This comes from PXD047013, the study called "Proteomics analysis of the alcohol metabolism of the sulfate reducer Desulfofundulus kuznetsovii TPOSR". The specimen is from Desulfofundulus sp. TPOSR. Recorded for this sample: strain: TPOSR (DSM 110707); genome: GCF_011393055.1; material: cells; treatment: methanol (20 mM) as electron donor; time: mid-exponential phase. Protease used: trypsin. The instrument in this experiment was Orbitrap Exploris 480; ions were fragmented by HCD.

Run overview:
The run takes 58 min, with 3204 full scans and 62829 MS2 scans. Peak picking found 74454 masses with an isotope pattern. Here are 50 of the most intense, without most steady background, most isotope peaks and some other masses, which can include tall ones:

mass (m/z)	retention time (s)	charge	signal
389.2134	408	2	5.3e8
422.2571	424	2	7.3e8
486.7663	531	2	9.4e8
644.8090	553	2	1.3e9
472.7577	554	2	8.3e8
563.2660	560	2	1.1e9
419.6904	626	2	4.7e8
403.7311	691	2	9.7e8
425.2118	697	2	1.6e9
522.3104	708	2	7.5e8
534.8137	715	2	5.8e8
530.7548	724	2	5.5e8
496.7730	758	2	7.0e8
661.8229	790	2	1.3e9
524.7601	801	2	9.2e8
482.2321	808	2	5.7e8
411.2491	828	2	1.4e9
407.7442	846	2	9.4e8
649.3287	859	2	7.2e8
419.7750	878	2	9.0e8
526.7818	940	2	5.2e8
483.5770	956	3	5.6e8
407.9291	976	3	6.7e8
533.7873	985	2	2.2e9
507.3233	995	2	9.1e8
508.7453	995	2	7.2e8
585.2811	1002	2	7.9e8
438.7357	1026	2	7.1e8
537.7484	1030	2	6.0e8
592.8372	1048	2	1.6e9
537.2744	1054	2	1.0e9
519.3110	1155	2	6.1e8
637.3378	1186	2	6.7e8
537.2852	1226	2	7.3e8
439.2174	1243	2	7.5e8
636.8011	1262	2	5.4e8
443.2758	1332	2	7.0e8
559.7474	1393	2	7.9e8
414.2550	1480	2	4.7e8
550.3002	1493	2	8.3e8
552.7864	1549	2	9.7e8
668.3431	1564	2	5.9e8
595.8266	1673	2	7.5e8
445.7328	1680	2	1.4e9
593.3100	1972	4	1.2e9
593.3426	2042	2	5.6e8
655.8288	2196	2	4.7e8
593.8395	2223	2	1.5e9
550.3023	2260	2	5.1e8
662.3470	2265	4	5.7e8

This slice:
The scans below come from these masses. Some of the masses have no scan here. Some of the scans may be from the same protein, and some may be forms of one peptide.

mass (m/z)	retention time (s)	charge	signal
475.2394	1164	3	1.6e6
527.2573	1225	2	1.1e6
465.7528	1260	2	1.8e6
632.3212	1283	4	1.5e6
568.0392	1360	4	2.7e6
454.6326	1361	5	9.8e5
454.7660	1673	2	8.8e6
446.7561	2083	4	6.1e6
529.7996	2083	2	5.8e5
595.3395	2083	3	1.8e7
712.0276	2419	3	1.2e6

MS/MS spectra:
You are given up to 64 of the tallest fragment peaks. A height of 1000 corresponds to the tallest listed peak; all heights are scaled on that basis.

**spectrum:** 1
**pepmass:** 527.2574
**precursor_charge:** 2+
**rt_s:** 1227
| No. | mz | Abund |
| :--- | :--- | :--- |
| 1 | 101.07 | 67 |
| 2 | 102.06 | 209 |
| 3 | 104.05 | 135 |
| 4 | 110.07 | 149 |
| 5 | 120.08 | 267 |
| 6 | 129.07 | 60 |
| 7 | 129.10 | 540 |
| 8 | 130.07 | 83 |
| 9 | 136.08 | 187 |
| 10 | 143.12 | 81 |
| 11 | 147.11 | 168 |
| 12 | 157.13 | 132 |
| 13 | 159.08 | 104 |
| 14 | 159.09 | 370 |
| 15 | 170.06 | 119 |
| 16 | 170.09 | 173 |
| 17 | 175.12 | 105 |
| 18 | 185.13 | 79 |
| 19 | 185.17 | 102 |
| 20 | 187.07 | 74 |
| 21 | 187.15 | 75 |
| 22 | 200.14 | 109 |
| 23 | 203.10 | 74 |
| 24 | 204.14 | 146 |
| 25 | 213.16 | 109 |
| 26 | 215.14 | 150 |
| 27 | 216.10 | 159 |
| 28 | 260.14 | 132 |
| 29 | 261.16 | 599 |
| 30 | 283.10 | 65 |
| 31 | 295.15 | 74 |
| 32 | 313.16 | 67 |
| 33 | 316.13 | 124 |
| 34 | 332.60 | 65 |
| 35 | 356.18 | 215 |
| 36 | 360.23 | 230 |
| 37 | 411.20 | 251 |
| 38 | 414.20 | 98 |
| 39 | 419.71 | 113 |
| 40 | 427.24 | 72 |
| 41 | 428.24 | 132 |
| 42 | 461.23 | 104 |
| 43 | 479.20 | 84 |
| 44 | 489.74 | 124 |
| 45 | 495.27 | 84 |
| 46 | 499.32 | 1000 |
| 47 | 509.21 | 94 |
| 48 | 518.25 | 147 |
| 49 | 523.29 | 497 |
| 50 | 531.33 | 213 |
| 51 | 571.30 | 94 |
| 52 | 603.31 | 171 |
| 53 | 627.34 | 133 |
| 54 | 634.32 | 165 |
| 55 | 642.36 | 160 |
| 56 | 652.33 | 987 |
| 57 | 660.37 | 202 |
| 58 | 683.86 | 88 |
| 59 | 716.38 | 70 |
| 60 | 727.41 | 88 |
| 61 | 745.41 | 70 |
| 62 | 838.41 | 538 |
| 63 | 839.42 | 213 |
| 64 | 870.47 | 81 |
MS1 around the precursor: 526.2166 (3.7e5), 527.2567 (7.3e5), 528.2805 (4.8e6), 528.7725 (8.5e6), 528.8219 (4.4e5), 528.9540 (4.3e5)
Peptide call: GGTWEYVGGK
Certainty: very high, 99%
Protein: a variant or close relative of S-layer homology domain-containing protein (SAMN02745219_03213, A0A1M6LQ64, Desulfofundulus thermosubterraneus)
Peak annotations: y6 (652.33) | y3 (261.16) | y1-H2O (129.10) | y7 (838.41) | y5 (523.29) | immonium W (159.09) | y7-NH3²⁺ (411.20) | y4 (360.23) | immonium E (102.06) | immonium Y (136.08) | y1 (147.11) | y6-H2O (634.32) | b3 (216.10) | precursor-H2O²⁺ (518.25) | y2 (204.14) | int WE (316.13) | y9-H2O²⁺ (489.74) | y7²⁺ (419.71) | int GT (159.08) | y8-H2O²⁺ (461.23) | int WEY (479.20)

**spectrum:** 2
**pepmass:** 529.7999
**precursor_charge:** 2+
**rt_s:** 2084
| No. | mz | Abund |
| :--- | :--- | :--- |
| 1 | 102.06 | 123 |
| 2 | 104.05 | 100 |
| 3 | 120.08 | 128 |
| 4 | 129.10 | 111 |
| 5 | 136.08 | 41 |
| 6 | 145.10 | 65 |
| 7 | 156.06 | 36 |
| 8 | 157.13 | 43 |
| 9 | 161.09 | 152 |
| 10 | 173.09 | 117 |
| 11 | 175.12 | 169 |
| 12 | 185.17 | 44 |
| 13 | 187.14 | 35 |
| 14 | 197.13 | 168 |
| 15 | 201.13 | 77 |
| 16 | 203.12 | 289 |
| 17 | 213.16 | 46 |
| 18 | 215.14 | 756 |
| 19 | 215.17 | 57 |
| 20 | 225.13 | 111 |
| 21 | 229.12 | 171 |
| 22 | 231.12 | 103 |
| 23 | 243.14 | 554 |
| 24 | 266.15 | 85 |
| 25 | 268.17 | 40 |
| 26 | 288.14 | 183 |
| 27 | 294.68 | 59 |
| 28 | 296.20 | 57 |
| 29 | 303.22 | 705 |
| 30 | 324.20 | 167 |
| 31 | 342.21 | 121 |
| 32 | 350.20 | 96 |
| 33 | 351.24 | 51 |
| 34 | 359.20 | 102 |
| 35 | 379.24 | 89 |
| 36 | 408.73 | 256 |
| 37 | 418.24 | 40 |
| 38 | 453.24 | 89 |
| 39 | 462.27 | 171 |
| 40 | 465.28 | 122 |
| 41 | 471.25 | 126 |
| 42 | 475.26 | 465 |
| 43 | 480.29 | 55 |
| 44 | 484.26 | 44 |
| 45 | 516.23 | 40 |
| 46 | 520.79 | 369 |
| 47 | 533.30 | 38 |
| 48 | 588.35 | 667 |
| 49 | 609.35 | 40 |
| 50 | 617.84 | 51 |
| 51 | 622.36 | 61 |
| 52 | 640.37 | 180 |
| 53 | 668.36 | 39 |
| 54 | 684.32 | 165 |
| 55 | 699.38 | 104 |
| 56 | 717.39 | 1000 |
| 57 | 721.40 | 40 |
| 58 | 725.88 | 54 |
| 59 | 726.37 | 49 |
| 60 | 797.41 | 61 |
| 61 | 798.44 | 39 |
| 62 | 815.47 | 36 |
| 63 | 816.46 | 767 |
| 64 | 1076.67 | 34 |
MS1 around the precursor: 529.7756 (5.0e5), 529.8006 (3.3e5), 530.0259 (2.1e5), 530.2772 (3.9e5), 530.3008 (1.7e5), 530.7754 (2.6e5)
Peptide call: ELVELGDKR
Certainty: very high, 99%
Protein: ABC-2 type transport system ATP-binding protein (SAMN02745219_00204, A0A1M6AMH7, Desulfofundulus thermosubterraneus)
Peak annotations: y6 (717.39) | y7 (816.46) | a2 (215.14) | y2 (303.22) | y5 (588.35) | b2 (243.14) | y4 (475.26) | precursor-H2O²⁺ (520.79) | y7²⁺ (408.73) | int VE (229.12) | y1 (175.12) | b3-H2O (324.20) | b4 (471.25) | a1 (102.06) | y8²⁺ (465.28) | b3 (342.21) | b2-H2O (225.13) | y6-H2O (699.38) | y6²⁺ (359.20) | y6-H2O²⁺ (350.20) | b4-H2O (453.24) | int VE-CO (201.13) | y5²⁺ (294.68) | int LV (213.16) | int LV-CO (185.17) | y3 (418.24)

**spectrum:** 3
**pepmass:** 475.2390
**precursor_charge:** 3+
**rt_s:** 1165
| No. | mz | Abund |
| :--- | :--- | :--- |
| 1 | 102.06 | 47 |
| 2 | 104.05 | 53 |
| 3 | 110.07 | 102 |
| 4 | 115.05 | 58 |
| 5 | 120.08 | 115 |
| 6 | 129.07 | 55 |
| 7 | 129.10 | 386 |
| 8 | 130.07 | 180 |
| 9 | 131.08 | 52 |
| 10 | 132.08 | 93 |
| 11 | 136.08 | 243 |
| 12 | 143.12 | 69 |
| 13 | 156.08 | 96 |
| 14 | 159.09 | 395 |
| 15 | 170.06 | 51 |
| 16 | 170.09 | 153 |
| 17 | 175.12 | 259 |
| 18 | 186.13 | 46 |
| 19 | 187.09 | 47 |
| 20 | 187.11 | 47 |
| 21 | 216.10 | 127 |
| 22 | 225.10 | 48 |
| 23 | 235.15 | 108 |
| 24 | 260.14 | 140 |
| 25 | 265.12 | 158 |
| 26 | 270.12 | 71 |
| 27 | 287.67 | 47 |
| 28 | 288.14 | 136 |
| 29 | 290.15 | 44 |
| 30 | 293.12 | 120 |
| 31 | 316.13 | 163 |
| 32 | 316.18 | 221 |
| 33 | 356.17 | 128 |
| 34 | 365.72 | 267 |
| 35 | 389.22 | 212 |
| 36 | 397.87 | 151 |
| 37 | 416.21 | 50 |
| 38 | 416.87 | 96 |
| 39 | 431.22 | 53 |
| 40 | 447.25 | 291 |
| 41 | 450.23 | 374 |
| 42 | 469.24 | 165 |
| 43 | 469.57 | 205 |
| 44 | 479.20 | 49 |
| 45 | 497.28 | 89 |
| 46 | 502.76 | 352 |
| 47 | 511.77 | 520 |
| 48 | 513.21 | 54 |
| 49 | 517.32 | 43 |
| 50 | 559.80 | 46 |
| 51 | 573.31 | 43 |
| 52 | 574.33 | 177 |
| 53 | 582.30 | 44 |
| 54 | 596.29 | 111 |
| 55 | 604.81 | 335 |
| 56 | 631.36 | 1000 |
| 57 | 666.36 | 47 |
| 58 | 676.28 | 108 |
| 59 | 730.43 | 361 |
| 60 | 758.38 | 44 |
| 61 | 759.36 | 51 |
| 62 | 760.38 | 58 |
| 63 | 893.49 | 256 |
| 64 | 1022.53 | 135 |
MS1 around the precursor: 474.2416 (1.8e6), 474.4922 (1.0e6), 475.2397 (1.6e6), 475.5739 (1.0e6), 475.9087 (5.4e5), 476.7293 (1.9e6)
Compared with scan 1, the neutral mass is about 370.19 Da heavier. Recurring here: that scan's b3. Shifted by that mass: that scan's y2 to 574.33 (y5 here), y3 to 631.36 (y6 here), y4 to 730.43 (y7 here), y5 to 893.49 (y8 here), y6 to 1022.53 (y9 here).
Peptide call: GGTWEYVGGKVDR
Certainty: very high, 99%
Protein: a variant or close relative of S-layer homology domain-containing protein (SAMN02745219_03213, A0A1M6LQ64, Desulfofundulus thermosubterraneus)
Peak annotations: y6 (631.36) | y9²⁺ (511.77) | immonium W (159.09) | y7 (730.43) | y9-H2O²⁺ (502.76) | y10²⁺ (604.81) | y8²⁺ (447.25) | y7²⁺ (365.72) | y1 (175.12) | y8 (893.49) | immonium Y (136.08) | y6²⁺ (316.18) | y3 (389.22) | precursor-H2O³⁺ 13C (469.57) | y5 (574.33) | precursor-H2O³⁺ (469.24) | int WE (316.13) | int EY-CO (265.12) | int TW-CO (260.14) | int TW (288.14) | y9 (1022.53) | b3 (216.10) | int EY (293.12) | y10-NH3²⁺ (596.29) | b6-H2O (676.28) | int TW-H2O (270.12) | b2 (115.05) | b5-H2O (513.21) | int WEY (479.20) | immonium E (102.06) | y5²⁺ (287.67) | int GK (186.13) | y2 (290.15)

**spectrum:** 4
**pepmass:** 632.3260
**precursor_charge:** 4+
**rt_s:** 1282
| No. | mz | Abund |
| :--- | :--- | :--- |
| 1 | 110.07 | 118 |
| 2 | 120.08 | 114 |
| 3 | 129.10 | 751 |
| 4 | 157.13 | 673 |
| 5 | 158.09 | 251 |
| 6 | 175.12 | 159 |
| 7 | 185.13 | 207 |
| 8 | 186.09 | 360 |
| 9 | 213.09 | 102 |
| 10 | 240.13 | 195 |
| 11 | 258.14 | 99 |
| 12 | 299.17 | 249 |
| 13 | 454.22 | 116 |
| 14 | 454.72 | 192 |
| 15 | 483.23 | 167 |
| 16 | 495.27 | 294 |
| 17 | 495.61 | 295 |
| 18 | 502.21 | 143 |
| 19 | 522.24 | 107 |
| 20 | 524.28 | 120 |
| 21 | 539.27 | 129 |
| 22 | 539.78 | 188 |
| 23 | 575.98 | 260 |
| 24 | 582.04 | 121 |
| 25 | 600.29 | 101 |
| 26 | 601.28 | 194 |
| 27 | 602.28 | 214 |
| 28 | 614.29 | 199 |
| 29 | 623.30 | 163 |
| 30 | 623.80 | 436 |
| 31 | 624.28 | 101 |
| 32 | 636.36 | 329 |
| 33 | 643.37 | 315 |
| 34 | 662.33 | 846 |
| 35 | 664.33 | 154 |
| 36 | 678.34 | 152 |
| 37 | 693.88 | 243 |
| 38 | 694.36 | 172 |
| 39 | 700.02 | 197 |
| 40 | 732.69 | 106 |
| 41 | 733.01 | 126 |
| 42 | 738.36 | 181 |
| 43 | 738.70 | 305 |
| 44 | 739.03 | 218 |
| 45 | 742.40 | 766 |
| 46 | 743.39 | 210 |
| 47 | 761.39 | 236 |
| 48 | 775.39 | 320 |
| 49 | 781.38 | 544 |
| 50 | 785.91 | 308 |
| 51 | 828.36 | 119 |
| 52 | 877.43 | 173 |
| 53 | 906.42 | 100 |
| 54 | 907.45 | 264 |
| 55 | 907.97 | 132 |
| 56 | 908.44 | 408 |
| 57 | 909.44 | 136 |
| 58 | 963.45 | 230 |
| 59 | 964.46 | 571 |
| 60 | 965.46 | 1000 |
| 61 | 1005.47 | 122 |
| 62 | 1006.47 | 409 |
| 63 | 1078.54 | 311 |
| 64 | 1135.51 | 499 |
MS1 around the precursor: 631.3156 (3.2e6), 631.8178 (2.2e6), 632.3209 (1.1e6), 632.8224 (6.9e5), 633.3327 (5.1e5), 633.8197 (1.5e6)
Peptide call: AIEDHFDKSPDLEEQLRAREK
Certainty: high, 90%
Protein: UTP--glucose-1-phosphate uridylyltransferase (SAMN02745219_02181, A0A1M6I1H1, Desulfofundulus thermosubterraneus)
Peak annotations: y12²⁺ (742.40) | y1-H2O (129.10) | a2 (157.13) | y19³⁺ (781.38) | y10²⁺ (636.36) | y13²⁺ (785.91) | y18³⁺ 13C (738.70) | y12³⁺ 13C (495.61) | y12³⁺ (495.27) | y11²⁺ (693.88) | b2 (185.13) | y17³⁺ (700.02) | y18³⁺ (738.36) | b16³⁺ (623.30) | y13³⁺ (524.28) | b7 (828.36) | immonium H (110.07) | immonium F (120.08) | b9²⁺ (522.24) | y2-H2O (258.14)

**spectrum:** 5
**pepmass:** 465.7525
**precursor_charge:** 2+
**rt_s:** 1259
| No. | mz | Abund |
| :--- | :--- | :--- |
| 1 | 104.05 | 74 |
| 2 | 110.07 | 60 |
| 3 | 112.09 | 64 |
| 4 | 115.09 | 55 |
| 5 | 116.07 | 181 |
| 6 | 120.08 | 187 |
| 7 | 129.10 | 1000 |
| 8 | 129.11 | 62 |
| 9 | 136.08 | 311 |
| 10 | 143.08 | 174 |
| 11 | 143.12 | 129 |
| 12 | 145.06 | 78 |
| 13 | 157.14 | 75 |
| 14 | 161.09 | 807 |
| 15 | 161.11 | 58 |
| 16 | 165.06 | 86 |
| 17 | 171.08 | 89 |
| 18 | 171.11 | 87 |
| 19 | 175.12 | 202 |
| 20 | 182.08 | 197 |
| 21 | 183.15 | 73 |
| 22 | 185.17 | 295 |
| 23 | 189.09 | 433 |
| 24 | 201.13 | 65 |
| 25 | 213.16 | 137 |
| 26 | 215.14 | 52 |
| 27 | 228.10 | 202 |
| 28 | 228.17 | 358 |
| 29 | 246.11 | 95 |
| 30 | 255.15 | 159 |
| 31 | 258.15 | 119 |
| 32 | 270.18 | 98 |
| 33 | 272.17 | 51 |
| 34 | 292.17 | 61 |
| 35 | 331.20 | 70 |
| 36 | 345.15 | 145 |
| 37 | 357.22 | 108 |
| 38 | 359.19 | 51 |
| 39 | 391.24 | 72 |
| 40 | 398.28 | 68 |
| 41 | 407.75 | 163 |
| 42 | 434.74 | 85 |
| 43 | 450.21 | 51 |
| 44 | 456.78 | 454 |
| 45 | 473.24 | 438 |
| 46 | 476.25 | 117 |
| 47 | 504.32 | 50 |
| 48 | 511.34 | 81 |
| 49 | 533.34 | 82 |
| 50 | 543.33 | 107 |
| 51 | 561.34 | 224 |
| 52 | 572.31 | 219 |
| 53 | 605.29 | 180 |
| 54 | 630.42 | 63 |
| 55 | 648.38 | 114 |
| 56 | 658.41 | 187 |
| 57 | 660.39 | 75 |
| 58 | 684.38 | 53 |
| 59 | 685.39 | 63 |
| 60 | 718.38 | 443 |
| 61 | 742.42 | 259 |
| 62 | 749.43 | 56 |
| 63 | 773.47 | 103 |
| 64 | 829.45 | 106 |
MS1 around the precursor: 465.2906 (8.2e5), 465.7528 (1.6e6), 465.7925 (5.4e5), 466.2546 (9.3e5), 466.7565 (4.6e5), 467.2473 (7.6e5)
Peptide call: TSGLVKYY
Certainty: very high, 99%
Protein: ABC-2 type transport system ATP-binding protein (SAMN02745219_00204, A0A1M6AMH7, Desulfofundulus thermosubterraneus)
Peak annotations: a2 (161.09) | y3 (473.24) | b2 (189.09) | immonium Y (136.08) | y6 (742.42) | y4 (572.31) | b3-H2O (228.10) | y1 (182.08) | y2 (345.15) | int SGL (258.15) | int SGLV (357.22) | y7 (829.45) | int GLV (270.18) | b3 (246.11) | b2-H2O (171.08) | int VKY (391.24) | a4 (331.20) | int GLVK (398.28) | b7 (749.43) | b4 (359.19) | int LVKY (504.32)

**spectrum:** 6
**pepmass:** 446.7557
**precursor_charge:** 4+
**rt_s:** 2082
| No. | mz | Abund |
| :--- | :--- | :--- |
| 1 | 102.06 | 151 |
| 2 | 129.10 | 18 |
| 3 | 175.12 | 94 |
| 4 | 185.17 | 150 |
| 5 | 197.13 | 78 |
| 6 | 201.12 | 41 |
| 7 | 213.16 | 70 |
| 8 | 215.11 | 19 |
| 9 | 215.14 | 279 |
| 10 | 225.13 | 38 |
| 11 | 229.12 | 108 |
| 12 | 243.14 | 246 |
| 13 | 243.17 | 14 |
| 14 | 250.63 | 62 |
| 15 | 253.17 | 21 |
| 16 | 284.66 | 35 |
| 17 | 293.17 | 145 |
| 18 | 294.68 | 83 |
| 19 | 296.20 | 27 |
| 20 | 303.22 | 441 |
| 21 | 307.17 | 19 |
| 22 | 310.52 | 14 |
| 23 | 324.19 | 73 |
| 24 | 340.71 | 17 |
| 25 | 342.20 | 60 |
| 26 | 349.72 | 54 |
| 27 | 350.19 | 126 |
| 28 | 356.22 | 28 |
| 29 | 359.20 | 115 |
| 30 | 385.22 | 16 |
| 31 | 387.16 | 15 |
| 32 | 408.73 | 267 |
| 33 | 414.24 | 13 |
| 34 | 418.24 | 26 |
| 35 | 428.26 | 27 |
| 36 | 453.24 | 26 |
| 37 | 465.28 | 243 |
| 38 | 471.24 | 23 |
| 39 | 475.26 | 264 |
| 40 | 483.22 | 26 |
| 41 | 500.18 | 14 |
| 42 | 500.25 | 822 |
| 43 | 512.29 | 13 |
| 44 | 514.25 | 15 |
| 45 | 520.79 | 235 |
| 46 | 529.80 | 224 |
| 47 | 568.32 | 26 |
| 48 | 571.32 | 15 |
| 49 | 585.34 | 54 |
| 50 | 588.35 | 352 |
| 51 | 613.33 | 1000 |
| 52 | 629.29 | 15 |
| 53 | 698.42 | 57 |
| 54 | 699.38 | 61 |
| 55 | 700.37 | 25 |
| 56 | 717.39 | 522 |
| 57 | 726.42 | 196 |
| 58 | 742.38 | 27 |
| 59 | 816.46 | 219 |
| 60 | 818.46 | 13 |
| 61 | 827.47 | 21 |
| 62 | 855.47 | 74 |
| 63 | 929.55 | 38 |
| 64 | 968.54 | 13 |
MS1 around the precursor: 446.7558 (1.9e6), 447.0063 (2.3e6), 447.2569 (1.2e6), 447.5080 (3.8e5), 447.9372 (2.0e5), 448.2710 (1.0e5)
Compared with scan 2, this peptide measures about 725.41 Da heavier. The two peak together, so the shorter may have broken off the longer in the ion source. Recurring here: scan 2's y4, y5, y5²⁺, y6, y6²⁺, y7, y7²⁺ and y8²⁺. Moved by the same mass: that scan's b2 to 968.54 (b8 here).
Peptide call: LRDDLLELVELGDKR
Certainty: very high, 99%
Protein: ABC-2 type transport system ATP-binding protein (SAMN02745219_00204, A0A1M6AMH7, Desulfofundulus thermosubterraneus)
Peak annotations: b5 (613.33) | b4 (500.25) | y6 (717.39) | y2 (303.22) | y5 (588.35) | int LE-CO (215.14) | y7²⁺ (408.73) | y4 (475.26) | int LE (243.14) | y8²⁺ (465.28) | y9-H2O²⁺ (520.79) | y9²⁺ (529.80) | y7 (816.46) | b6 (726.42) | immonium E (102.06) | int LV-CO (185.17) | y6-H2O²⁺ (350.19) | y6²⁺ (359.20) | int DL (229.12) | y1 (175.12) | y5²⁺ (294.68) | b7 (855.47) | int LV (213.16) | b4²⁺ (250.63) | y6-H2O (699.38) | int DLL (342.20) | a6 (698.42) | a5 (585.34) | int DL-CO (201.12) | int LE-H2O (225.13) | int LLE (356.22) | b4-NH3 (483.22) | y3 (418.24) | int DLLE (471.24) | a7 (827.47) | b2-NH3 (253.17) | b5²⁺ (307.17) | b3 (385.22) | y5-NH3 (571.32) | int RDD (387.16) | y8³⁺ (310.52) | int LGDK (414.24) | b8 (968.54)

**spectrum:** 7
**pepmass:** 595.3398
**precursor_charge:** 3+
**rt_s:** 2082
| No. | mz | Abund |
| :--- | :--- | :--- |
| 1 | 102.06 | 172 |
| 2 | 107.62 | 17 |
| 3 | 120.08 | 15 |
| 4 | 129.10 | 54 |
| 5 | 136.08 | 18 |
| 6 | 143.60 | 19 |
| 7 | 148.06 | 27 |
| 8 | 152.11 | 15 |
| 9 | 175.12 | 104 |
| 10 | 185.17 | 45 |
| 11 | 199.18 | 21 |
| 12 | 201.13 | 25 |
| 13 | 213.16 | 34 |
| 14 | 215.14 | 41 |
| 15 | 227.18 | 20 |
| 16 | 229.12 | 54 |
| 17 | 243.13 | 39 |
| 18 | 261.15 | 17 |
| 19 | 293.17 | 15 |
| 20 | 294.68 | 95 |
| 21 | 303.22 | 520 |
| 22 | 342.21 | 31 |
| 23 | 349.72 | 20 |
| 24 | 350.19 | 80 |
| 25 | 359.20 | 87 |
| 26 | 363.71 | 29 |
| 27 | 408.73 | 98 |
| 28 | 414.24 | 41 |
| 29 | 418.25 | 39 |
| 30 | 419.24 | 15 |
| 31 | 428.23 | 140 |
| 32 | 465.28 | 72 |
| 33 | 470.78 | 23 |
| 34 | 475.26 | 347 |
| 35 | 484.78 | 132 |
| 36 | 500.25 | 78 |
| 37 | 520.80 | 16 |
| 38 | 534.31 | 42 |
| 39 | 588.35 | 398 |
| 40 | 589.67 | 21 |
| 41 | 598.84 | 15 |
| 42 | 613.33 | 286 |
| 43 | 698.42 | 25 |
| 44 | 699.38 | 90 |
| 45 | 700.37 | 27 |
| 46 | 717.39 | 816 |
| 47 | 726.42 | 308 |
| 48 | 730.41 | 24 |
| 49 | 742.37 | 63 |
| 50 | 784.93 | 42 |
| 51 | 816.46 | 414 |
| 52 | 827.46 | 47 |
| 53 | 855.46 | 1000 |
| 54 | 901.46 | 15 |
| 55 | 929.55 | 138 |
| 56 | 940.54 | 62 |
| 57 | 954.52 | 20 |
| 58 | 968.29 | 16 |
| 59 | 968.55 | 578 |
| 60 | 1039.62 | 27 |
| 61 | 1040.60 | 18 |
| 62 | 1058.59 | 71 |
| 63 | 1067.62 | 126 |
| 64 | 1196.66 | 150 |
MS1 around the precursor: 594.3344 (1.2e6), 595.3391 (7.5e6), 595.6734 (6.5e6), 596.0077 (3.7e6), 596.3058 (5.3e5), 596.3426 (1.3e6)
Same neutral mass as scan 6, at another charge and at about the same time. Shared peaks include scan 6's y4, y5, y5²⁺, y6, y6²⁺, y7, y7²⁺ and y8²⁺.
Peptide call: LRDDLLELVELGDKR
Certainty: very high, 99%
Protein: ABC-2 type transport system ATP-binding protein (SAMN02745219_00204, A0A1M6AMH7, Desulfofundulus thermosubterraneus)
Peak annotations: b7 (855.46) | y6 (717.39) | b8 (968.55) | y2 (303.22) | y7 (816.46) | y5 (588.35) | y4 (475.26) | b6 (726.42) | b5 (613.33) | immonium E (102.06) | b10 (1196.66) | b7²⁺ (428.23) | y8 (929.55) | b8²⁺ (484.78) | b9 (1067.62) | y1 (175.12) | y7²⁺ (408.73) | y5²⁺ (294.68) | y6-H2O (699.38) | y6²⁺ (359.20) | y6-H2O²⁺ (350.19) | b4 (500.25) | y8²⁺ (465.28) | y9 (1058.59) | int DL (229.12) | y14-NH3²⁺ (827.46) | int LV-CO (185.17) | b9²⁺ (534.31) | int LE-CO (215.14) | int LGDK (414.24) | int LE (243.13) | y3 (418.25) | int LV (213.16) | int DLL (342.21) | b6²⁺ (363.71) | a9 (1039.62) | int DL-CO (201.13) | a6 (698.42) | precursor-NH3³⁺ (589.67) | y2-NH3²⁺ (143.60) | y2²⁺ (152.11) | b10²⁺ (598.84)

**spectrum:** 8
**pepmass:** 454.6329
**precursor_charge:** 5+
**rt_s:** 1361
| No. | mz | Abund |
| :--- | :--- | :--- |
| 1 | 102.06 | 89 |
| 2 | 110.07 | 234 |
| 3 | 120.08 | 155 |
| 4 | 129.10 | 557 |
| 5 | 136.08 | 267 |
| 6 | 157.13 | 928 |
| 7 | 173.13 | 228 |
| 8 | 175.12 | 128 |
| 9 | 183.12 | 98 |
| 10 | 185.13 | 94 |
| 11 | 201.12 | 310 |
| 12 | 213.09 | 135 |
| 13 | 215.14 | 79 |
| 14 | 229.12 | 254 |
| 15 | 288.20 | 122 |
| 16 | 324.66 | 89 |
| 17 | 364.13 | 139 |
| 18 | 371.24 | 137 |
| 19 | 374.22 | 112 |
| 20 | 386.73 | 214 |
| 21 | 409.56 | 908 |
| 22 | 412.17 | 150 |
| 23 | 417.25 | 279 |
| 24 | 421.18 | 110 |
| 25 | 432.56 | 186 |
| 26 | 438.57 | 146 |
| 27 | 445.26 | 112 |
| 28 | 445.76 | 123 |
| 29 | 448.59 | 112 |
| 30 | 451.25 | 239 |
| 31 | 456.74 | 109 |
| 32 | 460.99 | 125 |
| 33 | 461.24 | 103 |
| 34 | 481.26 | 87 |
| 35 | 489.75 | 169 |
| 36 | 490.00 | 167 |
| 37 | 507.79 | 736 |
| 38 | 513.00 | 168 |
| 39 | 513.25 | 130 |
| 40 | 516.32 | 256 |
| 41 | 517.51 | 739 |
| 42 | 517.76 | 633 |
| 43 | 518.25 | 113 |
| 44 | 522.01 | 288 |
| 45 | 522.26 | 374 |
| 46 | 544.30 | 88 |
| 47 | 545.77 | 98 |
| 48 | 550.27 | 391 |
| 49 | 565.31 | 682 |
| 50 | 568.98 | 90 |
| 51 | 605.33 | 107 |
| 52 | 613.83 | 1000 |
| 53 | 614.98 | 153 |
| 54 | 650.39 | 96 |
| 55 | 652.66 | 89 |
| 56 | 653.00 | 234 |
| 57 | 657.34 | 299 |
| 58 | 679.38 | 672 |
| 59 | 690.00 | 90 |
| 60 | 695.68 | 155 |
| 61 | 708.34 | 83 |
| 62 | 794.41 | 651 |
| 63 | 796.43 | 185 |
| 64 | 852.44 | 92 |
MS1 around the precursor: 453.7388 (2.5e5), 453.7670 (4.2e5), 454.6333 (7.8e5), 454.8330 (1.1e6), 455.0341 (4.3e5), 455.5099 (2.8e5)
Against scan 4, the neutral mass is about 257.15 Da lighter. The peaks in common include that scan's b2. Shifted by that mass, divided by the ion's charge: scan 4's y10²⁺ to 507.79 (y8²⁺ here), y11²⁺ to 565.31 (y9²⁺ here), y12²⁺ to 613.83 (y10²⁺ here), y12³⁺ to 409.56 (y10³⁺ here), y13²⁺ to 657.34 (y11²⁺ here).
Peptide call: AIEDHFDKSPDLEEQLRAR
Certainty: very high, 99%
Protein: UTP--glucose-1-phosphate uridylyltransferase (SAMN02745219_02181, A0A1M6I1H1, Desulfofundulus thermosubterraneus)
Peak annotations: y10²⁺ (613.83) | a2 (157.13) | y10³⁺ (409.56) | y8²⁺ (507.79) | y9²⁺ (565.31) | y11²⁺ (657.34) | y7²⁺ (451.25) | immonium H (110.07) | y6²⁺ (386.73) | y17³⁺ (695.68) | immonium F (120.08) | y11³⁺ (438.57) | y1 (175.12) | y10-NH3²⁺ (605.33) | b2 (185.13) | y14²⁺ (852.44) | y16³⁺ (652.66) | immonium E (102.06) | y12³⁺ (481.26) | y5³⁺ (215.14)

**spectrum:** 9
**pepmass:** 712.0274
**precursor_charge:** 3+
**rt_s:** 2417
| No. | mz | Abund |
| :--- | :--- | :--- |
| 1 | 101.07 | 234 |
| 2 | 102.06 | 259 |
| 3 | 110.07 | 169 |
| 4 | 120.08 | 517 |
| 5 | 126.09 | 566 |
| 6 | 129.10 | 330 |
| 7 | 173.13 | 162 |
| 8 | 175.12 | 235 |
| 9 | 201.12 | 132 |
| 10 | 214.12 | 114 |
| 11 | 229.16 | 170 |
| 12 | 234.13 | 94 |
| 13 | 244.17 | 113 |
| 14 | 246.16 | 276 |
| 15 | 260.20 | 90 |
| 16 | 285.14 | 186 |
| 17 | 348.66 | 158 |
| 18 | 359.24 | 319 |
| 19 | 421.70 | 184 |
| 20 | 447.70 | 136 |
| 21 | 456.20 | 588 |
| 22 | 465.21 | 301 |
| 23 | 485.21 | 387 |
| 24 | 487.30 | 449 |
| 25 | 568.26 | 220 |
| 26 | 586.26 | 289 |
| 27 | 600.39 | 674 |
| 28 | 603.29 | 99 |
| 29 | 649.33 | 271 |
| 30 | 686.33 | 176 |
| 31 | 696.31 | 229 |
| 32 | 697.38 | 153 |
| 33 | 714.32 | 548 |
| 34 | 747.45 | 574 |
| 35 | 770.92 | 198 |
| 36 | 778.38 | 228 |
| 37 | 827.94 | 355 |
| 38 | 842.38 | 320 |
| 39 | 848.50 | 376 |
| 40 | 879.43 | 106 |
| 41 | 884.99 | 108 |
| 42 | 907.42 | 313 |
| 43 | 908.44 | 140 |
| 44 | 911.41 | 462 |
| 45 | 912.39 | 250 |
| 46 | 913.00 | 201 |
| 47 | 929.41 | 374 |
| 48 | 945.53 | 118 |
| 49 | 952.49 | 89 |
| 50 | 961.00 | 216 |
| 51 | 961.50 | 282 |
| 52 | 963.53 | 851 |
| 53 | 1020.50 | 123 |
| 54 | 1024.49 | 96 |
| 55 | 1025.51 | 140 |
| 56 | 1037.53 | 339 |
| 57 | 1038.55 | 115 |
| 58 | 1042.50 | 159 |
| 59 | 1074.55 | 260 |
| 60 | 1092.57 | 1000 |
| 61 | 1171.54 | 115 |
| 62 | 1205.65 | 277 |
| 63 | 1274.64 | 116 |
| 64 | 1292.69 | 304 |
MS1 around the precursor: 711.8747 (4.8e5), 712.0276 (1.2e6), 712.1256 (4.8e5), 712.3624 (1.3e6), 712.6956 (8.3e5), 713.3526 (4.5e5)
Peptide call: HFAETQQSLEDTFLQLAR
Certainty: very high, 99%
Protein: ABC-2 type transport system ATP-binding protein (SAMN02745219_00204, A0A1M6AMH7, Desulfofundulus thermosubterraneus)
Peak annotations: y9 (1092.57) | y8 (963.53) | y5 (600.39) | b8-H2O²⁺ (456.20) | y6 (747.45) | b6 (714.32) | immonium F (120.08) | b8-H2O (911.41) | y4 (487.30) | b4 (485.21) | y7 (848.50) | b8 (929.41) | b7 (842.38) | y3 (359.24) | y11 (1292.69) | b8²⁺ (465.21) | b5 (586.26) | y10 (1205.65) | y2 (246.16) | y9-H2O (1074.55) | immonium E (102.06) | b8-NH3 (912.39) | y1 (175.12) | immonium Q (101.07) | b6-H2O (696.31) | b5-H2O (568.26) | b2 (285.14) | b7²⁺ (421.70) | immonium H (110.07) | int SL-CO (173.13) | b9 (1042.50) | b6-H2O²⁺ (348.66) | int SL (201.12) | b10 (1171.54) | b9-H2O (1024.49)

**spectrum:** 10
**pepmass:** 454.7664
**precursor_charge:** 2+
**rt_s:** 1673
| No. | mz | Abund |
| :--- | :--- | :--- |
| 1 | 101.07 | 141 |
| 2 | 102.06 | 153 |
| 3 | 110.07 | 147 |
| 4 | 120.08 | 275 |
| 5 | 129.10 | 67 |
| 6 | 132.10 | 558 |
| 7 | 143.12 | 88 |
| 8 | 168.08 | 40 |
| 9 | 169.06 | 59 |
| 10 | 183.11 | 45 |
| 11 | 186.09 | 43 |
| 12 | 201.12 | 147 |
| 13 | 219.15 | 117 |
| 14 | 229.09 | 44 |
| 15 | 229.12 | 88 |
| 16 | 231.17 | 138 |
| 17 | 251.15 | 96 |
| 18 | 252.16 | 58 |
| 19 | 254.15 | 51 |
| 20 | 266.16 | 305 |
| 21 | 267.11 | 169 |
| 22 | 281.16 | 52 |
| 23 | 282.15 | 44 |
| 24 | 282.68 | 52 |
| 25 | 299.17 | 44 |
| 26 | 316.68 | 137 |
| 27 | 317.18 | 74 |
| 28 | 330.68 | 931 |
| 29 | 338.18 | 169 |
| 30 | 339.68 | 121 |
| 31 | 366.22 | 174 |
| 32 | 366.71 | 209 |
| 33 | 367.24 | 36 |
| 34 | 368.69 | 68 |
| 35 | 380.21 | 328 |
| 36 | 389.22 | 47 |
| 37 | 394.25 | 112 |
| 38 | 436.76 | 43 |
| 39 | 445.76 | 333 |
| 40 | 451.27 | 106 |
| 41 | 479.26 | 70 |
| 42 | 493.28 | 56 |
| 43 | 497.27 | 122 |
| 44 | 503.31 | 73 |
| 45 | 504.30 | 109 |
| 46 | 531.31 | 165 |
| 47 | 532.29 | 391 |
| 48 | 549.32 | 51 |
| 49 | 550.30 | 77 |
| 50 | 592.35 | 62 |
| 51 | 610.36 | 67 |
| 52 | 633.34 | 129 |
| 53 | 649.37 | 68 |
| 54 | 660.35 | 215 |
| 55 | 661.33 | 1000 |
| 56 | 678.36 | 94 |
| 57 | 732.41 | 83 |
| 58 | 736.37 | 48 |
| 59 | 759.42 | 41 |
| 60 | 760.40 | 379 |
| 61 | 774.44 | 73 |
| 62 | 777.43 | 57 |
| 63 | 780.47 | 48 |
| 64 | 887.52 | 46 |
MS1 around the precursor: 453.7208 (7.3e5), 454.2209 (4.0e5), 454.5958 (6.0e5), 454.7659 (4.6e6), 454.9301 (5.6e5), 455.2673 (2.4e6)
Peptide call: QGLLHEVL
Certainty: very high, 99%
Protein: ABC-2 type transport system ATP-binding protein (SAMN02745219_00204, A0A1M6AMH7, Desulfofundulus thermosubterraneus)
Peak annotations: b6-NH3 (661.33) | b6-H2O²⁺ (330.68) | y1 (132.10) | b5-NH3 (532.29) | b7-NH3 (760.40) | precursor-H2O²⁺ (445.76) | b7-H2O²⁺ (380.21) | b5-H2O²⁺ (266.16) | b6-H2O (660.35) | int HE (267.11) | b5-H2O (531.31) | immonium E (102.06) | int EV-CO (201.12) | immonium H (110.07) | a1 (101.07) | y2 (231.17) | y4 (497.27) | b6²⁺ (339.68) | b4-H2O (394.25) | int LH (251.15) | b6 (678.36) | int EV (229.12) | y4-H2O (479.26) | y5 (610.36) | y5-H2O (592.35) | b2-NH3 (169.06) | b7 (777.43) | int LLHE (493.28) | b3-H2O (281.16) | b5 (549.32) | y7 (780.47) | b7²⁺ (389.22) | b3 (299.17) | b3-NH3 (282.15) | b2 (186.09) | b7-H2O (759.42) | b2-H2O (168.08)

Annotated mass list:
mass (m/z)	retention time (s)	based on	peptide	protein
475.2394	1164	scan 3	GGTWEYVGGKVDR	a variant or close relative of S-layer homology domain-containing protein (A0A1M6LQ64)
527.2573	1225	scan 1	GGTWEYVGGK	a variant or close relative of S-layer homology domain-containing protein (A0A1M6LQ64)
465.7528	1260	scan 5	TSGLVKYY	ABC-2 type transport system ATP-binding protein (A0A1M6AMH7)
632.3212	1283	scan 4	AIEDHFDKSPDLEEQLRAREK	UTP--glucose-1-phosphate uridylyltransferase (A0A1M6I1H1)
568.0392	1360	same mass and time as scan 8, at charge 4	AIEDHFDKSPDLEEQLRAR	UTP--glucose-1-phosphate uridylyltransferase (A0A1M6I1H1)
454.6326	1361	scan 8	AIEDHFDKSPDLEEQLRAR	UTP--glucose-1-phosphate uridylyltransferase (A0A1M6I1H1)
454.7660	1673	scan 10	QGLLHEVL	ABC-2 type transport system ATP-binding protein (A0A1M6AMH7)
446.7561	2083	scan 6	LRDDLLELVELGDKR	ABC-2 type transport system ATP-binding protein (A0A1M6AMH7)
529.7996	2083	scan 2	ELVELGDKR	ABC-2 type transport system ATP-binding protein (A0A1M6AMH7)
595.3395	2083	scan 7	LRDDLLELVELGDKR	ABC-2 type transport system ATP-binding protein (A0A1M6AMH7)
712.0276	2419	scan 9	HFAETQQSLEDTFLQLAR	ABC-2 type transport system ATP-binding protein (A0A1M6AMH7)

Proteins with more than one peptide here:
- Scans 1 and 3: 2 peptides of S-layer homology domain-containing protein (SAMN02745219_03213, A0A1M6LQ64, Desulfofundulus thermosubterraneus) or of its close relatives.
- Scans 2, 5, 6, 7, 9 and 10: 5 peptides of ABC-2 type transport system ATP-binding protein (SAMN02745219_00204, A0A1M6AMH7, Desulfofundulus thermosubterraneus). These scans cover residues 4-11, 112-126, 213-220 and 286-303 of its 308 residues.
- Scans 4 and 8: 2 peptides of UTP--glucose-1-phosphate uridylyltransferase (SAMN02745219_02181, A0A1M6I1H1, Desulfofundulus thermosubterraneus). These scans cover residues 62-82 of its 289 residues.